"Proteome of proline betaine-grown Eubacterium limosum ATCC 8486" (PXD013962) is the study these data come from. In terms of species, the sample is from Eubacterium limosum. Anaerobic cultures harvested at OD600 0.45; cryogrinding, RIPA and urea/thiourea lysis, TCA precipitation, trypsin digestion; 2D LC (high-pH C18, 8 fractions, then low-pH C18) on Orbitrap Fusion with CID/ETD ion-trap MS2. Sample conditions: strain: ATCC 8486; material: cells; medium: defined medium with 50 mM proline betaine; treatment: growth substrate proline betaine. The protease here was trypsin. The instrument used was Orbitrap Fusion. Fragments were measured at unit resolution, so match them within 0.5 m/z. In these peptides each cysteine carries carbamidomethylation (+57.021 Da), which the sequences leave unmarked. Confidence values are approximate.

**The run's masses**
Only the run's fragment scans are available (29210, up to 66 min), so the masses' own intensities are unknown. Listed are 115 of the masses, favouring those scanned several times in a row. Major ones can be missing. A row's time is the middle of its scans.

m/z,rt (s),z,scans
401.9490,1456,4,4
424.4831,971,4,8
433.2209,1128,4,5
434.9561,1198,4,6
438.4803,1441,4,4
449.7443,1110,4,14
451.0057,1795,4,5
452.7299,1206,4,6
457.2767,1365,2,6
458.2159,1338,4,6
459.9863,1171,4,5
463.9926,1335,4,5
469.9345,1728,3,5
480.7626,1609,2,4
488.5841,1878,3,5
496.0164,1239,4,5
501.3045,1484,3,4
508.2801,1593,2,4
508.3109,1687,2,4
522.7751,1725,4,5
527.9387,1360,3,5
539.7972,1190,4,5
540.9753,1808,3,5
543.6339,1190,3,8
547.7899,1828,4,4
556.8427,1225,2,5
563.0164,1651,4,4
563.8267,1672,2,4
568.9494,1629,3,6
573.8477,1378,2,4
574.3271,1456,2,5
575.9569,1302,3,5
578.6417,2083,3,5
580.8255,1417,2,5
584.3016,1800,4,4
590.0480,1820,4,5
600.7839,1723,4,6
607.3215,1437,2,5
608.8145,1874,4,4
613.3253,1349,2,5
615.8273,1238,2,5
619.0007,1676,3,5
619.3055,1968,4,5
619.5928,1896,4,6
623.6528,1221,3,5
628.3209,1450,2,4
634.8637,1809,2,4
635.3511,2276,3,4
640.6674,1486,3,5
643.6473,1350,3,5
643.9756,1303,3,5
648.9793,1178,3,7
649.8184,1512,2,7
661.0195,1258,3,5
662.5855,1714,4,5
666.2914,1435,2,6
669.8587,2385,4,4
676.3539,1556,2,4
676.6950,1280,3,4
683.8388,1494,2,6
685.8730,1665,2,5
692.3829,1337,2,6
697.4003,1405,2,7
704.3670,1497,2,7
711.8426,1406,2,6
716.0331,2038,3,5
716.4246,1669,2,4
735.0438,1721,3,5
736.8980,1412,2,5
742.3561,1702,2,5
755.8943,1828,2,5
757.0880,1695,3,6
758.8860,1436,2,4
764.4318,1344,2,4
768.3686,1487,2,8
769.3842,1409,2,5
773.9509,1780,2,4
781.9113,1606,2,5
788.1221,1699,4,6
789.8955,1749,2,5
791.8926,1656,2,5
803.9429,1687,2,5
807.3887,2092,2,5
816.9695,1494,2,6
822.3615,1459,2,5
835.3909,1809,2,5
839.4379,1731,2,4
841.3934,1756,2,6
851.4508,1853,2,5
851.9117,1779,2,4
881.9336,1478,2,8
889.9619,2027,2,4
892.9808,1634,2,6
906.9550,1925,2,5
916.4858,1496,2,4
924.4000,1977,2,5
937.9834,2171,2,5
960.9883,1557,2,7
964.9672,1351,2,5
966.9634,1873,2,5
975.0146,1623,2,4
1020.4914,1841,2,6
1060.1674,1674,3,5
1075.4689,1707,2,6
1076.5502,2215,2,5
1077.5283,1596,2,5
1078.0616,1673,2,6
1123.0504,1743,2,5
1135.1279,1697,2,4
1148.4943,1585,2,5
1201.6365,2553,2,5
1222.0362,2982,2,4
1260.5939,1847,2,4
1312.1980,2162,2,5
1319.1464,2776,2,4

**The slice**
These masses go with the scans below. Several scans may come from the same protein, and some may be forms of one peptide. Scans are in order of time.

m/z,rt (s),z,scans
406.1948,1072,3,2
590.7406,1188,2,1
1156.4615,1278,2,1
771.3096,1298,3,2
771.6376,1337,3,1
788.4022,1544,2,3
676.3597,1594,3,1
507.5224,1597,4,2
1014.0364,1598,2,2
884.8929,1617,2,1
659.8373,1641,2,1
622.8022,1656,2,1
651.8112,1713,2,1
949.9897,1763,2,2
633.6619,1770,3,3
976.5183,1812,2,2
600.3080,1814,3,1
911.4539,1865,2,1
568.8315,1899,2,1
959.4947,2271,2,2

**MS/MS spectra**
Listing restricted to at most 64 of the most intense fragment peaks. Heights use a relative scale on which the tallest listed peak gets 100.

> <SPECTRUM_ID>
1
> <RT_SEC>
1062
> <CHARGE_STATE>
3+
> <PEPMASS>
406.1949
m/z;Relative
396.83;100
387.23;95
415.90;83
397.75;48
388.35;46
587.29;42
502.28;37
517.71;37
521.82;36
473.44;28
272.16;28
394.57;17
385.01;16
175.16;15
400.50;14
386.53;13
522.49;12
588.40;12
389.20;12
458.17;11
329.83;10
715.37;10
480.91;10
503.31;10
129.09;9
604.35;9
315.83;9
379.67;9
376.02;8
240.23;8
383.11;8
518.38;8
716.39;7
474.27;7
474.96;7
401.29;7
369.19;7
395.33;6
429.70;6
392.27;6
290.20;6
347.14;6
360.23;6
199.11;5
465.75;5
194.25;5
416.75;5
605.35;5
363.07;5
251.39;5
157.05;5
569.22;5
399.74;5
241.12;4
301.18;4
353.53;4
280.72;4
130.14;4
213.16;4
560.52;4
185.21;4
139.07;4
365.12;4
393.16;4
Peptide call: RDWEKDPDR
Assignment confidence: confident
Not ruled out: n/a
Source protein: D-alanine--D-alanine ligase (ddl, A0A6N2Z8H5)
Fragment ions:
175.16,y1
290.20,y2
387.23,y3
502.28,y4
315.83,y5++
473.44,y7++
272.16,b2
458.17,b3
587.29,b4
715.37,b5
415.90,b6++
521.82,b8++
369.19,y3-H2O
129.09,a1
400.50,precursor-H2O+++
503.31,y4 13C
588.40,b4 13C

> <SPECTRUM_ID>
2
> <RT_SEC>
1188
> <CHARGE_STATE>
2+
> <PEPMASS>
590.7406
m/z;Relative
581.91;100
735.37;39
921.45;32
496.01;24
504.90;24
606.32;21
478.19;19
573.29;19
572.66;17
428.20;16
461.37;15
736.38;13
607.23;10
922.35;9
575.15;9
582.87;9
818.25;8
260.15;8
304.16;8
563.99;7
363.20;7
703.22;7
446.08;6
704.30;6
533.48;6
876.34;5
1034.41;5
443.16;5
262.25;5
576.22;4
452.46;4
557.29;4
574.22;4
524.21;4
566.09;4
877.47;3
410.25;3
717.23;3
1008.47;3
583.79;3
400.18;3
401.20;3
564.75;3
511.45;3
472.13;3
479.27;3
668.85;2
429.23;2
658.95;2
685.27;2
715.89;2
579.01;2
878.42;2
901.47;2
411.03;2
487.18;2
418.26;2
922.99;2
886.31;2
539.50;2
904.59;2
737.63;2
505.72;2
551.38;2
Peptide call: DGSWEQDTDK
Assignment confidence: confident
Not ruled out: n/a
Source protein: D-alanine--D-alanine ligase (ddl, A0A6N2Z8H5)
Fragment ions:
262.25,y2
363.20,y3
478.19,y4
606.32,y5
735.37,y6
921.45,y7
461.37,y7++
1008.47,y8
504.90,y8++
260.15,b3
446.08,b4
575.15,b5
703.22,b6
818.25,b7
1034.41,b9
717.23,y6-H2O
428.20,b4-H2O
557.29,b5-H2O
685.27,b6-H2O
901.47,b8-H2O
418.26,a4
581.91,precursor-H2O++
429.23,b4-H2O 13C
479.27,y4 13C
576.22,b5 13C
607.23,y5 13C
736.38,y6 13C
922.35,y7 13C

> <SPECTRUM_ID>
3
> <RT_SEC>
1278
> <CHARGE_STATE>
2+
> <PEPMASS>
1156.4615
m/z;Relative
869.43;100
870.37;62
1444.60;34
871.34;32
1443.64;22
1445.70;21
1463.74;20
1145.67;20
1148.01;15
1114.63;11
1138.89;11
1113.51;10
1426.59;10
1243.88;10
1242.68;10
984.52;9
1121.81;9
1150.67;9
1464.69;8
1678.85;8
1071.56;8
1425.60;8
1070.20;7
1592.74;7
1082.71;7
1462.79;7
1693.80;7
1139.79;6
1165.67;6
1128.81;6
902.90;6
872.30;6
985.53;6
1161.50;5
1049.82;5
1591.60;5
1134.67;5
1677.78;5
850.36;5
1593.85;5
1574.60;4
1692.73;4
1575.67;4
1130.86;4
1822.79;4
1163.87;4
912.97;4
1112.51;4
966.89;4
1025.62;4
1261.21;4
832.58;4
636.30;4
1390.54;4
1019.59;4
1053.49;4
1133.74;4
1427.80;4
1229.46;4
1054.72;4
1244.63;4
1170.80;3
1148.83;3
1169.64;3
Peptide call: TNFEQTEGYEEDPHCDNAR
Assignment confidence: probable
Not ruled out: n/a
Source protein: Threonine aldolase (B2M23_17575, A0AAC9QX21)
Fragment ions:
869.43,y7
984.52,y8
1113.51,y9
1242.68,y10
1591.60,y13
1692.73,y14
850.36,b7
1443.64,b12
1677.78,b14
1444.60,y12-H2O
1574.60,y13-NH3
1053.49,b9-NH3
1425.60,b12-H2O
1426.59,b12-NH3
870.37,y7 13C
985.53,y8 13C
1445.70,y12-H2O 13C
1575.67,y13-NH3 13C

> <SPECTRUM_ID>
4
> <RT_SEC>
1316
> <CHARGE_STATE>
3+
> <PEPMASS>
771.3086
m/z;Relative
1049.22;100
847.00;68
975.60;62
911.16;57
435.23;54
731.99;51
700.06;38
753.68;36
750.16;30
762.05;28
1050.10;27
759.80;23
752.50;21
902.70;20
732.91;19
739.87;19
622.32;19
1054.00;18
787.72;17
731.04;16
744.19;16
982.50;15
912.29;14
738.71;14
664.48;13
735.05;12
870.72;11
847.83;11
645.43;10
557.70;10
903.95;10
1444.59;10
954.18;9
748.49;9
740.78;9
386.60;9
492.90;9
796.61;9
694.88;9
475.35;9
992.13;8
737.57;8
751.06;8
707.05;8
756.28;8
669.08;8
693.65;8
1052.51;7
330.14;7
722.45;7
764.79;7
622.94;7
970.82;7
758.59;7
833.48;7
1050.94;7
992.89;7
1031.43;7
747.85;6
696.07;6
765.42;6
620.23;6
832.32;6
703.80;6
Peptide call: TNFEQTEGYEEDPHCDNAR
Assignment confidence: confident
Not ruled out: n/a
Source protein: Threonine aldolase (B2M23_17575, A0AAC9QX21)
Fragment ions:
475.35,y4
386.60,y6++
435.23,y7++
492.90,y8++
557.70,y9++
731.99,y12++
796.61,y13++
847.00,y14++
911.16,y15++
975.60,y16++
1049.22,y17++
700.06,y17+++
620.23,b5
722.45,b12++
1444.59,y12-H2O
832.32,b7-H2O
833.48,b7-NH3
1052.51,b9-H2O
762.05,b13-H2O++
765.42,precursor-H2O+++

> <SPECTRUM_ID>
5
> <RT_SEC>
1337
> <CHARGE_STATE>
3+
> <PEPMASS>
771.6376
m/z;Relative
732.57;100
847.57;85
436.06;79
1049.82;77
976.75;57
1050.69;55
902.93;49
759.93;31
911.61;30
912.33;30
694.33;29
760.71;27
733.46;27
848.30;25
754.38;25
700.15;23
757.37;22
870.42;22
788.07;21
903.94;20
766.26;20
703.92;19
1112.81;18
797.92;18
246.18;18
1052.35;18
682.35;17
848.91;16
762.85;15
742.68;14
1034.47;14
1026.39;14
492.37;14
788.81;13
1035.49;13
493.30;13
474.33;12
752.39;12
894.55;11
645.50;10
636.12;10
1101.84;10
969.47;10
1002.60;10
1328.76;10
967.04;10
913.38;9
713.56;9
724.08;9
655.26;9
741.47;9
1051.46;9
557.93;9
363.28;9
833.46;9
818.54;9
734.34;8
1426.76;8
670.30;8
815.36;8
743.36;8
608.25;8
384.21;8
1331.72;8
Against scan 4, the neutral mass is about 0.99 Da heavier. Shared peaks include that scan's y9++, y15++ and y17+++.
Peptide call: TNFEQTEGYEEDPHCDN[Deamidated]AR
Assignment confidence: confident
Not ruled out: n/a
Source protein: Threonine aldolase (B2M23_17575, A0AAC9QX21)
Fragment ions:
246.18,y2
636.12,y5
870.42,y7
436.06,y7++
557.93,y9++
703.92,y11++
732.57,y12++
847.57,y14++
911.61,y15++
608.25,y15+++
1049.82,y17++
700.15,y17+++
363.28,b3
492.37,b4
976.75,b16++
1034.47,b17++

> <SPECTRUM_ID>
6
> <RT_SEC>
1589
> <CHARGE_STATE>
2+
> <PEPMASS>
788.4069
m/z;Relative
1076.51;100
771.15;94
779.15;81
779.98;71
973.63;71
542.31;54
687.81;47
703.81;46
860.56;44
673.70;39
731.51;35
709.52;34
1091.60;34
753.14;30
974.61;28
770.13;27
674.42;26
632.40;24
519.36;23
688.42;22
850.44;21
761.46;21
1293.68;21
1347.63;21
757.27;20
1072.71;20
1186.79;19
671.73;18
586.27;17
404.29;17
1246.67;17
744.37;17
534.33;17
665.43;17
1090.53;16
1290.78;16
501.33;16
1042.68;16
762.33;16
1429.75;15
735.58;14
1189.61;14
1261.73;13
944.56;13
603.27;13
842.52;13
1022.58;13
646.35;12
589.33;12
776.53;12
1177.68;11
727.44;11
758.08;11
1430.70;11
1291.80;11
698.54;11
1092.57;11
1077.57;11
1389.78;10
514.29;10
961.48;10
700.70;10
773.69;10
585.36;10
Peptide call: ASACNVIEVIDKEK
Assignment confidence: confident
Not ruled out: n/a
Source protein: D-alanine--D-alanine ligase (ddl, A0A6N2Z8H5)
Fragment ions:
404.29,y3
519.36,y4
632.40,y5
731.51,y6
860.56,y7
973.63,y8
1072.71,y9
1186.79,y10
709.52,y12++
753.14,y13++
603.27,b6
944.56,b9
1429.75,b13
501.33,y4-H2O
842.52,y7-H2O
586.27,b6-NH3
688.42,a7
779.15,precursor-H2O++
974.61,y8 13C
1430.70,b13 13C

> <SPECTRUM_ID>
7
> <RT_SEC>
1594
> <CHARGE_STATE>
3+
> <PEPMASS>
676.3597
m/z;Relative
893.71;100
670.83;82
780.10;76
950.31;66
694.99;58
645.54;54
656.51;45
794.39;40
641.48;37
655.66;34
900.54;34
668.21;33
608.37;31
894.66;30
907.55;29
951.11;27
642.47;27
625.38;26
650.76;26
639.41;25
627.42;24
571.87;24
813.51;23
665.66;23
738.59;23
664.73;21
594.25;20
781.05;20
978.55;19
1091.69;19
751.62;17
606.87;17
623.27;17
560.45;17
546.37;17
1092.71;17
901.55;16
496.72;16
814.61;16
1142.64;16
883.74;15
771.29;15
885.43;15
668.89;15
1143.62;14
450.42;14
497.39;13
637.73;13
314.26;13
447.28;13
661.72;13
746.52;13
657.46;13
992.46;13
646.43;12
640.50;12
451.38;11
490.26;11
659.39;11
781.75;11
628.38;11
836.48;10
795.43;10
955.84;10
Peptide call: KINLGIVFGGQSGEHEVSR
Assignment confidence: confident
Not ruled out: n/a
Source protein: D-alanine--D-alanine ligase (ddl, A0A6N2Z8H5)
Fragment ions:
490.26,y4
627.42,y5
314.26,y5++
813.51,y7
900.54,y8
1142.64,y11
571.87,y11++
645.54,y12++
694.99,y13++
751.62,y14++
780.10,y15++
836.48,y16++
893.71,y17++
950.31,y18++
639.41,b6
738.59,b7
883.74,b17++
670.83,precursor-H2O+++
628.38,y5 13C
640.50,b6 13C
901.55,y8 13C
1143.62,y11 13C

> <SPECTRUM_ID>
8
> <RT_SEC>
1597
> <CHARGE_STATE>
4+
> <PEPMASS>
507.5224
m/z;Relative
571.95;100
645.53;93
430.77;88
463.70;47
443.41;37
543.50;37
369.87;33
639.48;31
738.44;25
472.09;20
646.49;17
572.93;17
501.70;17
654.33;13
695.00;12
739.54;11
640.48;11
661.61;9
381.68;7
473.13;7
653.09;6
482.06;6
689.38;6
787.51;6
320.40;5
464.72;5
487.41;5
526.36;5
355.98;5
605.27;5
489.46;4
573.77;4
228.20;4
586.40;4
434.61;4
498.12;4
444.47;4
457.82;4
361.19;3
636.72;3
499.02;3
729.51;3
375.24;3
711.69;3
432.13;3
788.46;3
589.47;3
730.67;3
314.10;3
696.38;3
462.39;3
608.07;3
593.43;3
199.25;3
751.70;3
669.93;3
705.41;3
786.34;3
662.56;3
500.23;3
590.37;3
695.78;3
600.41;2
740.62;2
The same neutral mass as scan 7, in a different charge state and at about the same time. The peaks in common include that scan's b6, b7, y11++, y12++ and y13++.
Peptide call: KINLGIVFGGQSGEHEVSR
Assignment confidence: confident
Not ruled out: n/a
Source protein: D-alanine--D-alanine ligase (ddl, A0A6N2Z8H5)
Fragment ions:
361.19,y3
543.50,y10++
571.95,y11++
645.53,y12++
430.77,y12+++
695.00,y13++
463.70,y13+++
501.70,y14+++
526.36,b5
639.48,b6
738.44,b7
369.87,b7++
443.41,b8++
472.09,b9++
640.48,b6 13C
739.54,b7 13C

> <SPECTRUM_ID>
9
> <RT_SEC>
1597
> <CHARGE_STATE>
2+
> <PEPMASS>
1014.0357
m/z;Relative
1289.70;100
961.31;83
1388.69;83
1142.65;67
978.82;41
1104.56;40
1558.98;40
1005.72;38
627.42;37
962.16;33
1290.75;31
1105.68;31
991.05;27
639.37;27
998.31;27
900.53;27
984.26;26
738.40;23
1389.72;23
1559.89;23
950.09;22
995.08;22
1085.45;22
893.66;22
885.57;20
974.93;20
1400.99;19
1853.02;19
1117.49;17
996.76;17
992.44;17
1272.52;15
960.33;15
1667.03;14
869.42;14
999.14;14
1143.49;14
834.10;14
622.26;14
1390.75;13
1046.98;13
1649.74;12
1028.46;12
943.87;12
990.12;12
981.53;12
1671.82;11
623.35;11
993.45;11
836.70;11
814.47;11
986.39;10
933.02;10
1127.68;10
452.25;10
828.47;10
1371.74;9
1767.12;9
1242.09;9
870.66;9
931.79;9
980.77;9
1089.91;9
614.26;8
The same neutral mass as scan 7, in a different charge state and at about the same time. Shared peaks include that scan's b6, y5, y8, y11, y16++, y17++ and y18++.
Peptide call: KINLGIVFGGQSGEHEVSR
Assignment confidence: confident
Not ruled out: n/a
Source protein: D-alanine--D-alanine ligase (ddl, A0A6N2Z8H5)
Fragment ions:
627.42,y5
900.53,y8
1028.46,y9
1085.45,y10
1142.65,y11
1289.70,y12
1388.69,y13
1558.98,y15
1671.82,y16
836.70,y16++
893.66,y17++
950.09,y18++
639.37,b6
885.57,b8
1127.68,b11
1400.99,b14
1667.03,b16
834.10,b16++
1853.02,b18
1371.74,y13-NH3
452.25,b4-NH3
622.26,b6-NH3
981.53,b10-H2O
738.40,b7 or y6-H2O
1143.49,y11 13C
1290.75,y12 13C
1389.72,y13 13C
1559.89,y15 13C

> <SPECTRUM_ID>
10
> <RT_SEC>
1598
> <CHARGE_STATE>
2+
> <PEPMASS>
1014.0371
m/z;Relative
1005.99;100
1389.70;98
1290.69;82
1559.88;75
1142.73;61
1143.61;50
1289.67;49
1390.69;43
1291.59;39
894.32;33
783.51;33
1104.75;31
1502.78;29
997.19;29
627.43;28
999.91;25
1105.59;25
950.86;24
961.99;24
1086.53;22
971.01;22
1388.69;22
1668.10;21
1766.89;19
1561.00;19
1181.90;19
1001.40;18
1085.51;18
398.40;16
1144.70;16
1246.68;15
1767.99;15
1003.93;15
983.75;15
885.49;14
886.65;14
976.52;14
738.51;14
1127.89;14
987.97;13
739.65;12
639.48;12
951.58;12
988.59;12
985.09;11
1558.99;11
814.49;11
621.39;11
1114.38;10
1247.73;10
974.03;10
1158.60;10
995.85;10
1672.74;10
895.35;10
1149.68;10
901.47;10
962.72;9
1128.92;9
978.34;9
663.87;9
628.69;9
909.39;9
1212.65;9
Same neutral mass as scan 7, in a different charge state and at about the same time. The peaks in common include scan 7's b6, b7, y5 and y11.
Peptide call: KINLGIVFGGQSGEHEVSR
Assignment confidence: probable
Not ruled out: n/a
Source protein: D-alanine--D-alanine ligase (ddl, A0A6N2Z8H5)
Fragment ions:
627.43,y5
1085.51,y10
1142.73,y11
1289.67,y12
1388.69,y13
1558.99,y15
639.48,b6
738.51,b7
885.49,b8
1127.89,b11
621.39,b6-H2O
1005.99,precursor-NH3++
1128.92,b11 13C
1143.61,y11 13C

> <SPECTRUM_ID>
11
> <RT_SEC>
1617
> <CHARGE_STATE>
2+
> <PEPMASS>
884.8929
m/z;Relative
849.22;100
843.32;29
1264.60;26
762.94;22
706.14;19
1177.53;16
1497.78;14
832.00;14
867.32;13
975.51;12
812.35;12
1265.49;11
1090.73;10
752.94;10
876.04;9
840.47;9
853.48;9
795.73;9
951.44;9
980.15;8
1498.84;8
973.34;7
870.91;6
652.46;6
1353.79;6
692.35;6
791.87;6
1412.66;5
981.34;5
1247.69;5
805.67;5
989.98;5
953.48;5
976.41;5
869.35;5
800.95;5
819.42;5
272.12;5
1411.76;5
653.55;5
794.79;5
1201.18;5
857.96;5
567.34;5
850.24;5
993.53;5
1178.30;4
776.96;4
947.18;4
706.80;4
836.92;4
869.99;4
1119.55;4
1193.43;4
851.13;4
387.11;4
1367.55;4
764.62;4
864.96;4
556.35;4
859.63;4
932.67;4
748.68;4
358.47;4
Peptide call: MILFSSDYCEGGHPR
Assignment confidence: confident
Not ruled out: n/a
Source protein: Threonine aldolase (B2M23_17575, A0AAC9QX21)
Fragment ions:
272.12,y2
652.46,y6
812.35,y7
975.51,y8
1177.53,y10
1264.60,y11
1411.76,y12
762.94,y13++
819.42,y14++
1497.78,b13
876.04,precursor-H2O++
976.41,y8 13C
1265.49,y11 13C
1412.66,y12 13C
1498.84,b13 13C

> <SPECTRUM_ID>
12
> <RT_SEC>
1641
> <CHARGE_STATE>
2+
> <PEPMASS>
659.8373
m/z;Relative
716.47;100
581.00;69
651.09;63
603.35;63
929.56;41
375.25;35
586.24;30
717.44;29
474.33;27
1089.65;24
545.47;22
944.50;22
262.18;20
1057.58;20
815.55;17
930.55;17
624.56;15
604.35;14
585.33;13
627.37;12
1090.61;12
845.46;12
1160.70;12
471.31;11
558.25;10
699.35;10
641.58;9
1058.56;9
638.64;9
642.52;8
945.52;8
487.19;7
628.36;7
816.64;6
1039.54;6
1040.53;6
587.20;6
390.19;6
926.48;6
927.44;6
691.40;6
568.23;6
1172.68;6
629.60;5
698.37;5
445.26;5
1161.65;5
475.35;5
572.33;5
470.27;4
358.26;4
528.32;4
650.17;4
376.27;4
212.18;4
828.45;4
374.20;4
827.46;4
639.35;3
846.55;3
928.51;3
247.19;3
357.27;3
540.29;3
Compared with scan 6, this peptide measures about 257.14 Da lighter. Shared peaks include that scan's b9. Moved by the same mass: scan 6's b13 to 1172.68 (b11 here), y4 to 262.18 (y2 here), y5 to 375.25 (y3 here), y6 to 474.33 (y4 here), y8 to 716.47 (y6 here).
Peptide call: ASACNVIEVIDK
Assignment confidence: confident
Not ruled out: n/a
Source protein: D-alanine--D-alanine ligase (ddl, A0A6N2Z8H5)
Fragment ions:
262.18,y2
375.25,y3
474.33,y4
716.47,y6
815.55,y7
929.56,y8
1089.65,y9
545.47,y9++
1160.70,y10
581.00,y10++
624.56,y11++
390.19,b4
845.46,b8
944.50,b9
1057.58,b10
1172.68,b11
357.27,y3-H2O
358.26,y3-NH3
212.18,b3-H2O
487.19,b5-NH3
586.24,b6-NH3
699.35,b7-NH3
827.46,b8-H2O
828.45,b8-NH3
926.48,b9-H2O
1039.54,b10-H2O
585.33,b6-H2O or y5-H2O
603.35,y5 or b6
651.09,precursor-H2O++
376.27,y3 13C
475.35,y4 13C
587.20,b6-NH3 13C
717.44,y6 13C
816.64,y7 13C
846.55,b8 13C
930.55,y8 13C
945.52,b9 13C
1058.56,b10 13C
1090.61,y9 13C
1161.65,y10 13C

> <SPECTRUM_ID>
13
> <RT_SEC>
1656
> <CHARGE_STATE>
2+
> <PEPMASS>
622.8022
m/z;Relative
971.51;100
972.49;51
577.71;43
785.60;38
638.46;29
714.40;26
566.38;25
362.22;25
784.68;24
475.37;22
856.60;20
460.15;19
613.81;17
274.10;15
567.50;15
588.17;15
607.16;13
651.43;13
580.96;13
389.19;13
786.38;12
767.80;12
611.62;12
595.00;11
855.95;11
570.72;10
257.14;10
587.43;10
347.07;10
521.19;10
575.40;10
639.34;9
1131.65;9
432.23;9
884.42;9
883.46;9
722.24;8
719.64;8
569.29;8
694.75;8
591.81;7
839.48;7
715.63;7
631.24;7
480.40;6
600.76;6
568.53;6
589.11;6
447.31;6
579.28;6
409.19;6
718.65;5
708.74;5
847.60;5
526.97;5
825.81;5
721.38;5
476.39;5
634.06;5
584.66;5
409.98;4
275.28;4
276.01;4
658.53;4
Peptide call: LCDAFYIGGTK
Assignment confidence: confident
Not ruled out: n/a
Source protein: Threonine aldolase (B2M23_17575, A0AAC9QX21)
Fragment ions:
362.22,y4
475.37,y5
638.46,y6
785.60,y7
856.60,y8
971.51,y9
1131.65,y10
566.38,y10++
274.10,b2
389.19,b3
460.15,b4
607.16,b5
883.46,b7
839.48,y8-NH3
432.23,a4
579.28,a5
613.81,precursor-H2O++
476.39,y5 13C
639.34,y6 13C
972.49,y9 13C

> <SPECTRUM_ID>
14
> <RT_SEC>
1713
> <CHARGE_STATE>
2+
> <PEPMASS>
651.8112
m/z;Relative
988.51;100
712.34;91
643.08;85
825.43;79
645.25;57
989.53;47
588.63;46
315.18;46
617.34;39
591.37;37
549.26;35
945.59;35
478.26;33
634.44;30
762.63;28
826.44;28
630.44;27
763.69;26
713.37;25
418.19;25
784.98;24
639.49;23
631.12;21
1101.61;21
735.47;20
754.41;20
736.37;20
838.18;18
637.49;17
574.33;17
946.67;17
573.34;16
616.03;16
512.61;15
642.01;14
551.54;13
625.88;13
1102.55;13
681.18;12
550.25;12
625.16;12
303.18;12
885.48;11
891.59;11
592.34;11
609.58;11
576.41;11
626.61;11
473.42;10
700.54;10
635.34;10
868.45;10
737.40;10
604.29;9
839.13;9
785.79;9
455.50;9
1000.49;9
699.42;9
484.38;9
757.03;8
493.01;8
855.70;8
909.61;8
Peptide call: NSLYLYMDGAR
Assignment confidence: confident
Not ruled out: n/a
Source protein: Threonine aldolase (B2M23_17575, A0AAC9QX21)
Fragment ions:
303.18,y3
418.19,y4
549.26,y5
712.34,y6
825.43,y7
988.51,y8
1101.61,y9
551.54,y9++
315.18,b3
478.26,b4
591.37,b5
754.41,b6
885.48,b7
1000.49,b8
573.34,b5-H2O
574.33,b5-NH3
868.45,b7-NH3
643.08,precursor-H2O++
550.25,y5 13C
592.34,b5 13C
713.37,y6 13C
826.44,y7 13C
989.53,y8 13C
1102.55,y9 13C

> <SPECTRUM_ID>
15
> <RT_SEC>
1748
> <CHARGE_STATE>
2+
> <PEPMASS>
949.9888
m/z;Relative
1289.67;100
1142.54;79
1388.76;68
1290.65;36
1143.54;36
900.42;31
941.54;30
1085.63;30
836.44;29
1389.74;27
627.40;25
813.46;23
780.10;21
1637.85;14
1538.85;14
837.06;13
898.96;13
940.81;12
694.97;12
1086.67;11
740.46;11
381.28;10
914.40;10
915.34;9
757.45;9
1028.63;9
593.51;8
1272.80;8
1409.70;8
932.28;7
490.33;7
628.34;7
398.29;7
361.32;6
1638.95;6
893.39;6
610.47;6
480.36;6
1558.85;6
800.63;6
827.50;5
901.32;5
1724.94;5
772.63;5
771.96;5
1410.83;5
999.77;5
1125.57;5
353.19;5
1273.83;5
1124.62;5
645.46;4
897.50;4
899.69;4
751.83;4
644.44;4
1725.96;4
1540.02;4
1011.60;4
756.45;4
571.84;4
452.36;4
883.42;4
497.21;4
Relative to scan 9, the neutral mass is about 128.09 Da lighter. Recurring here: scan 9's y8, y9, y10, y11, y12, y13, y15 and y16++. Shifted by that mass: scan 9's b8 to 757.45 (b7 here), b11 to 999.77 (b10 here), b14 to 1272.80 (b13 here), b16 to 1538.85 (b15 here), b18 to 1724.94 (b17 here).
Peptide call: INLGIVFGGQSGEHEVSR
Assignment confidence: confident
Not ruled out: n/a
Source protein: D-alanine--D-alanine ligase (ddl, A0A6N2Z8H5)
Fragment ions:
361.32,y3
490.33,y4
627.40,y5
756.45,y6
813.46,y7
900.42,y8
1028.63,y9
1085.63,y10
1142.54,y11
571.84,y11++
1289.67,y12
645.46,y12++
1388.76,y13
694.97,y13++
1558.85,y15
780.10,y15++
836.44,y16++
398.29,b4
610.47,b6
757.45,b7
999.77,b10
1086.67,b11
1272.80,b13
1409.70,b14
1538.85,b15
1637.85,b16
1724.94,b17
883.42,y8-NH3
1011.60,y9-NH3
1124.62,y11-H2O
1125.57,y11-NH3
827.50,y16-H2O++
381.28,b4-NH3
593.51,b6-NH3
740.46,b7-NH3
940.81,precursor-H2O++
628.34,y5 13C
901.32,y8 13C
1143.54,y11 13C
1273.83,b13 13C
1290.65,y12 13C
1389.74,y13 13C
1410.83,b14 13C
1540.02,b15 13C
1638.95,b16 13C
1725.96,b17 13C

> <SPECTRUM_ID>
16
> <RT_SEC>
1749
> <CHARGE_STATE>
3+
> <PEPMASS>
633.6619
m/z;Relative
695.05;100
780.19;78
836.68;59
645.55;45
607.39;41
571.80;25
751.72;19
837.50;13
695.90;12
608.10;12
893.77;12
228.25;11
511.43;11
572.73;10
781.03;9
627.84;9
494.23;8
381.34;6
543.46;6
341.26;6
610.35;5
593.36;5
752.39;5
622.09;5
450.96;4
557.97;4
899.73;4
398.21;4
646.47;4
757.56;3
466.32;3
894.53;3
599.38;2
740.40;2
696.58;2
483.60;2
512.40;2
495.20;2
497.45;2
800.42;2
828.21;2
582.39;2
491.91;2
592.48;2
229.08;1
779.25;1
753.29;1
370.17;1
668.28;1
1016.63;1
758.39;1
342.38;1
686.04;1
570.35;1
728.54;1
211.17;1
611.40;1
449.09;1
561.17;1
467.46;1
The same neutral mass as scan 15, in a different charge state and at about the same time. Shared peaks include that scan's b4, b7, y11++, y12++, y13++, y15++ and y16++.
Peptide call: INLGIVFGGQSGEHEVSR
Assignment confidence: confident
Not ruled out: n/a
Source protein: D-alanine--D-alanine ligase (ddl, A0A6N2Z8H5)
Fragment ions:
450.96,y8++
543.46,y10++
571.80,y11++
645.55,y12++
695.05,y13++
751.72,y14++
780.19,y15++
836.68,y16++
893.77,y17++
228.25,b2
341.26,b3
398.21,b4
511.43,b5
757.56,b7
381.34,b4-NH3
494.23,b5-NH3
593.36,b6-NH3
740.40,b7-NH3
696.58,b14-H2O++
495.20,b5-NH3 13C
512.40,b5 13C
758.39,b7 13C

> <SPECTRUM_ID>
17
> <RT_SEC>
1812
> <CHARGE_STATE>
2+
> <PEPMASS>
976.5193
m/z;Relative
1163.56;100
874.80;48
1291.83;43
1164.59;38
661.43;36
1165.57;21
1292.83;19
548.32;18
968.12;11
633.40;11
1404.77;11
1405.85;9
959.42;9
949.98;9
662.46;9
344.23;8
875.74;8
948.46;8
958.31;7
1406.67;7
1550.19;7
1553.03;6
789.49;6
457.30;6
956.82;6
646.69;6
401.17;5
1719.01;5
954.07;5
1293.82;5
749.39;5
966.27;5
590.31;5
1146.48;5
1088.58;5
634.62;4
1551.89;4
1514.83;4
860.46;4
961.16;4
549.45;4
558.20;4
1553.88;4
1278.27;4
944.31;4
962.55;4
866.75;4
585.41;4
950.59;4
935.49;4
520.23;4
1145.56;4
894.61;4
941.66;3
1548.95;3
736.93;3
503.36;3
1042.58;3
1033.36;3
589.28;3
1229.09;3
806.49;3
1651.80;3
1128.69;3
Peptide call: GFPVFIKPSNMGSSVGISK
Assignment confidence: confident
Not ruled out: n/a
Source protein: D-alanine--D-alanine ligase (ddl, A0A6N2Z8H5)
Fragment ions:
503.36,y5
590.31,y6
1163.56,y12
1291.83,y13
1404.77,y14
1551.89,y15
874.80,y17++
401.17,b4
548.32,b5
661.43,b6
789.49,b7
1548.95,b15
1719.01,b17
962.55,y10-NH3
1145.56,y12-H2O
1146.48,y12-NH3
520.23,a5
633.40,a6
549.45,b5 13C
662.46,b6 13C
1164.59,y12 13C
1292.83,y13 13C
1405.85,y14 13C

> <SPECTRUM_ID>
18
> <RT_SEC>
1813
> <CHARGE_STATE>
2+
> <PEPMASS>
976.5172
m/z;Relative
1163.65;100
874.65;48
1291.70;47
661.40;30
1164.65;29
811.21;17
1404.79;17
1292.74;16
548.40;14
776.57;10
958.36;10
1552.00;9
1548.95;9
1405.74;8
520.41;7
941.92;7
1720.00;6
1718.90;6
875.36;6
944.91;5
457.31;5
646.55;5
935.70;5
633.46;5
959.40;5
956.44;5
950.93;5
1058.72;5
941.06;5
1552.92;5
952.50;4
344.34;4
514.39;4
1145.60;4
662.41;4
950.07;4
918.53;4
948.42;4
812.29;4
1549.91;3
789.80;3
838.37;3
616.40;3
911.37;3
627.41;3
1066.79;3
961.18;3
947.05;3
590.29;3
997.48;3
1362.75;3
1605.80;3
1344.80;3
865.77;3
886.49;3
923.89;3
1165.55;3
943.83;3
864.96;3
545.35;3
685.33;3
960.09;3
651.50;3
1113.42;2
Same precursor as scan 17 and at about the same time. Shared peaks include scan 17's b15, b17, y6, y12, y13, y14, y15 and y17++.
Peptide call: GFPVFIKPSNMGSSVGISK
Assignment confidence: confident
Not ruled out: n/a
Source protein: D-alanine--D-alanine ligase (ddl, A0A6N2Z8H5)
Fragment ions:
590.29,y6
1163.65,y12
1291.70,y13
646.55,y13++
1404.79,y14
1552.00,y15
776.57,y15++
874.65,y17++
548.40,b5
661.40,b6
886.49,b8
1362.75,b13
1548.95,b15
1605.80,b16
1718.90,b17
1145.60,y12-H2O
1344.80,b13-H2O
520.41,a5
633.46,a6
662.41,b6 13C
1164.65,y12 13C
1292.74,y13 13C
1405.74,y14 13C
1549.91,b15 13C
1552.92,y15 13C
1720.00,b17 13C

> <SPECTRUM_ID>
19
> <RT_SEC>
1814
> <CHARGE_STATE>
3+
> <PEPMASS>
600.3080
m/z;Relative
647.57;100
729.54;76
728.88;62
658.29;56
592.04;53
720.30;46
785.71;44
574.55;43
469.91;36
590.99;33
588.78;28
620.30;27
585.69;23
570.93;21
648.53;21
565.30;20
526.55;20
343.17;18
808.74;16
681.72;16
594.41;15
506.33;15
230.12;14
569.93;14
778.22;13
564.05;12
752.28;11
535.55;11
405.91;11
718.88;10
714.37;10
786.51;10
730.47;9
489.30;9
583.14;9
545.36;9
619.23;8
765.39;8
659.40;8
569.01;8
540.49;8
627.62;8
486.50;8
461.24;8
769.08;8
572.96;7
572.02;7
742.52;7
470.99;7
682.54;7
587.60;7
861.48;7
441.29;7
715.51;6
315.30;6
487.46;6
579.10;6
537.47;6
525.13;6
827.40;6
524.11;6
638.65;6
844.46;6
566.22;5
Peptide call: DNLYLELGAHAN[Deamidated]GLAAR
Assignment confidence: probable
Not ruled out: n/a
Source protein: Threonine aldolase (B2M23_17575, A0AAC9QX21)
Fragment ions:
405.91,y8++
441.29,y9++
469.91,y10++
526.55,y11++
590.99,y12++
647.57,y13++
728.88,y14++
785.71,y15++
230.12,b2
343.17,b3
506.33,b4
619.23,b5
861.48,b7
564.05,b10++
489.30,b4-NH3
844.46,b7-NH3
315.30,a3
594.41,precursor-H2O+++

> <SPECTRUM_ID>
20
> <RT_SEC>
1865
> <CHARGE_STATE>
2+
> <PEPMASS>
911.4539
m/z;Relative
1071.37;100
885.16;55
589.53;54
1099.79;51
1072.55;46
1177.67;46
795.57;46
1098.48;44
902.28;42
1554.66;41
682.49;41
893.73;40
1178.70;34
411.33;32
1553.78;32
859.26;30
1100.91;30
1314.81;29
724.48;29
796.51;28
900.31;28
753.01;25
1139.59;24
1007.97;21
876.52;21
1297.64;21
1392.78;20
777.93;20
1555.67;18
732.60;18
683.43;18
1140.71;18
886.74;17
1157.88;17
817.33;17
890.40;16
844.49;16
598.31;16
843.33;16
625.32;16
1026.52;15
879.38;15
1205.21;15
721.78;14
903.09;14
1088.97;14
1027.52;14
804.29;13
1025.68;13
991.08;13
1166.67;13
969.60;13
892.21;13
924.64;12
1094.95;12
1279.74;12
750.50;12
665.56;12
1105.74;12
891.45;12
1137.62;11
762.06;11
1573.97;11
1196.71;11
Peptide call: MVYLSDSTEIGTIYTK isolated at M+1
Assignment confidence: confident
Not ruled out: n/a
Source protein: Threonine aldolase (B2M23_17575, A0AAC9QX21)
Fragment ions:
411.33,y3
625.32,y5
682.49,y6
795.57,y7
924.64,y8
1025.68,y9
1314.81,y12
1026.52,b9
1139.59,b10
1196.71,b11
1297.64,b12
1279.74,b12-H2O
1392.78,b13-H2O
902.28,precursor-H2O++
683.43,y6 13C
1140.71,b10 13C

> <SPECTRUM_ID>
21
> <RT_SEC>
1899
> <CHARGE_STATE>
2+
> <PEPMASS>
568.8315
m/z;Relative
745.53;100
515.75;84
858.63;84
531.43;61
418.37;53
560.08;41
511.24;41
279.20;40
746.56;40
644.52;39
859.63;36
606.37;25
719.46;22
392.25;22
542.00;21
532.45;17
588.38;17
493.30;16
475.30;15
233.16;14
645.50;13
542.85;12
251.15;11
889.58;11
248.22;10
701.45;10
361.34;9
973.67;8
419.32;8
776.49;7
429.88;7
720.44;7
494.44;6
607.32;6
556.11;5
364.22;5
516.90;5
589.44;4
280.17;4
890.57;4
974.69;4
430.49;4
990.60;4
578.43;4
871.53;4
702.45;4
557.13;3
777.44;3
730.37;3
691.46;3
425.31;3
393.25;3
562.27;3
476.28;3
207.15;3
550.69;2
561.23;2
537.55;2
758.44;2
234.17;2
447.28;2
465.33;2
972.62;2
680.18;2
Peptide call: YDITLIGITK
Assignment confidence: confident
Not ruled out: n/a
Source protein: D-alanine--D-alanine ligase (ddl, A0A6N2Z8H5)
Fragment ions:
248.22,y2
361.34,y3
418.37,y4
531.43,y5
644.52,y6
745.53,y7
858.63,y8
429.88,y8++
973.67,y9
279.20,b2
392.25,b3
493.30,b4
606.37,b5
719.46,b6
776.49,b7
889.58,b8
990.60,b9
475.30,b4-H2O
588.38,b5-H2O
701.45,b6-H2O
758.44,b7-H2O
871.53,b8-H2O
972.62,b9-H2O
251.15,a2
364.22,a3
465.33,a4
578.43,a5
691.46,a6
560.08,precursor-H2O++
393.25,b3 13C
419.32,y4 13C
494.44,b4 13C
532.45,y5 13C
589.44,b5-H2O 13C
607.32,b5 13C
645.50,y6 13C
702.45,b6-H2O 13C
720.44,b6 13C
746.56,y7 13C
777.44,b7 13C
859.63,y8 13C
890.57,b8 13C
974.69,y9 13C

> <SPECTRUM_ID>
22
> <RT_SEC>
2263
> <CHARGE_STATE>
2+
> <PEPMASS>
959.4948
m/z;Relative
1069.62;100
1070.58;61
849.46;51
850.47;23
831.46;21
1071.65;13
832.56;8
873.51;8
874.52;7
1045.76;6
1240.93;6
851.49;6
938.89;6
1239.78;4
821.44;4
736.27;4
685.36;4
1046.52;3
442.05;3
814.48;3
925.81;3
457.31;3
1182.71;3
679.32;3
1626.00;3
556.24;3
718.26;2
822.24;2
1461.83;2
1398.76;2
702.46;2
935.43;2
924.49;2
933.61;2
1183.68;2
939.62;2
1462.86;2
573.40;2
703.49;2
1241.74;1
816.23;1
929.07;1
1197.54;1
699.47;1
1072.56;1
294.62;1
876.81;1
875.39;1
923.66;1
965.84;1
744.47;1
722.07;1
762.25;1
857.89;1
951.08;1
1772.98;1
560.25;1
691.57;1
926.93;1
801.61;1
Peptide call: MLFESAGIPVGPYVYFK
Assignment confidence: confident
Not ruled out: n/a
Source protein: D-alanine--D-alanine ligase (ddl, A0A6N2Z8H5)
Fragment ions:
457.31,y3
556.24,y4
873.51,y7
1069.62,y9
1182.71,y10
1239.78,y11
679.32,b6
736.27,b7
849.46,b8
1045.76,b10
1461.83,b14
718.26,b7-H2O
831.46,b8-H2O
821.44,a8
832.56,b8-H2O 13C
850.47,b8 13C
1070.58,y9 13C
1183.68,y10 13C
1462.86,b14 13C

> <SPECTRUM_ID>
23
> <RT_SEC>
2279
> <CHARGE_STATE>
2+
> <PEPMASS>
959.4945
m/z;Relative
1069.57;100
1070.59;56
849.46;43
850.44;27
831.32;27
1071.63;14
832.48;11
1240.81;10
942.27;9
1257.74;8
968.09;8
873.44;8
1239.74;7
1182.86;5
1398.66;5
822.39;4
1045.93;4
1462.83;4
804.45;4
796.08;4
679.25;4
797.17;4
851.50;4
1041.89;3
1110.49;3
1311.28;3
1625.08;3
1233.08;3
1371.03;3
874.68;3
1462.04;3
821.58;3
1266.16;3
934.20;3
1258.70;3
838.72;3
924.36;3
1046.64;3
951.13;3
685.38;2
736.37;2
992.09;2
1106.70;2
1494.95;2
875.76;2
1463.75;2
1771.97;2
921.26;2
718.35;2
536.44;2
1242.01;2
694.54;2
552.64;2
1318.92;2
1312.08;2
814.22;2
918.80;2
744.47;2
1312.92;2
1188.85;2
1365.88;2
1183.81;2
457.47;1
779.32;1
The same precursor as scan 22 and at about the same time. Recurring here: scan 22's b6, b7, b8, y7, y9 and y11.
Peptide call: MLFESAGIPVGPYVYFK
Assignment confidence: probable
Not ruled out: n/a
Source protein: D-alanine--D-alanine ligase (ddl, A0A6N2Z8H5)
Fragment ions:
873.44,y7
1069.57,y9
1239.74,y11
679.25,b6
736.37,b7
849.46,b8
1771.97,b16
718.35,b7-H2O
831.32,b8-H2O
832.48,b8-H2O 13C
850.44,b8 13C
1070.59,y9 13C

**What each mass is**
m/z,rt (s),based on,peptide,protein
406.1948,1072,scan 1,RDWEKDPDR,ddl
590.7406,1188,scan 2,DGSWEQDTDK,ddl
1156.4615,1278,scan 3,TNFEQTEGYEEDPHCDNAR,Threonine aldolase (A0AAC9QX21)
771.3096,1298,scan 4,TNFEQTEGYEEDPHCDNAR,Threonine aldolase (A0AAC9QX21)
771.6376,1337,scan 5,TNFEQTEGYEEDPHCDN[Deamidated]AR,Threonine aldolase (A0AAC9QX21)
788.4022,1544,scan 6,ASACNVIEVIDKEK,ddl
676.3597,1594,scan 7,KINLGIVFGGQSGEHEVSR,ddl
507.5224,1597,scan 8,KINLGIVFGGQSGEHEVSR,ddl
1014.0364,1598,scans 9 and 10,KINLGIVFGGQSGEHEVSR,ddl
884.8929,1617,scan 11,MILFSSDYCEGGHPR,Threonine aldolase (A0AAC9QX21)
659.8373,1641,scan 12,ASACNVIEVIDK,ddl
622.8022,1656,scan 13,LCDAFYIGGTK,Threonine aldolase (A0AAC9QX21)
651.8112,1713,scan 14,NSLYLYMDGAR,Threonine aldolase (A0AAC9QX21)
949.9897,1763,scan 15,INLGIVFGGQSGEHEVSR,ddl
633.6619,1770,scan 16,INLGIVFGGQSGEHEVSR,ddl
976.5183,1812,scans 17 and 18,GFPVFIKPSNMGSSVGISK,ddl
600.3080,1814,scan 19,DNLYLELGAHAN[Deamidated]GLAAR,Threonine aldolase (A0AAC9QX21)
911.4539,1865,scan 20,MVYLSDSTEIGTIYTK isolated at M+1,Threonine aldolase (A0AAC9QX21)
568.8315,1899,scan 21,YDITLIGITK,ddl
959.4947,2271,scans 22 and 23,MLFESAGIPVGPYVYFK,ddl

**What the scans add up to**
- Scans 1, 2, 6, 7, 8, 9, 10, 12, 15, 16, 17, 18, 21, 22 and 23: 9 peptides of D-alanine--D-alanine ligase (ddl, A0A6N2Z8H5). These scans cover residues 165-207, 223-232, 295-311, 313-321 and 330-348 of its 510 residues.
- Scans 3, 4, 5, 11, 13, 14, 19 and 20: 6 peptides of Threonine aldolase (B2M23_17575, A0AAC9QX21). These scans cover residues 1-15, 23-41, 134-149, 162-172, 192-202 and 249-265 of its 343 residues.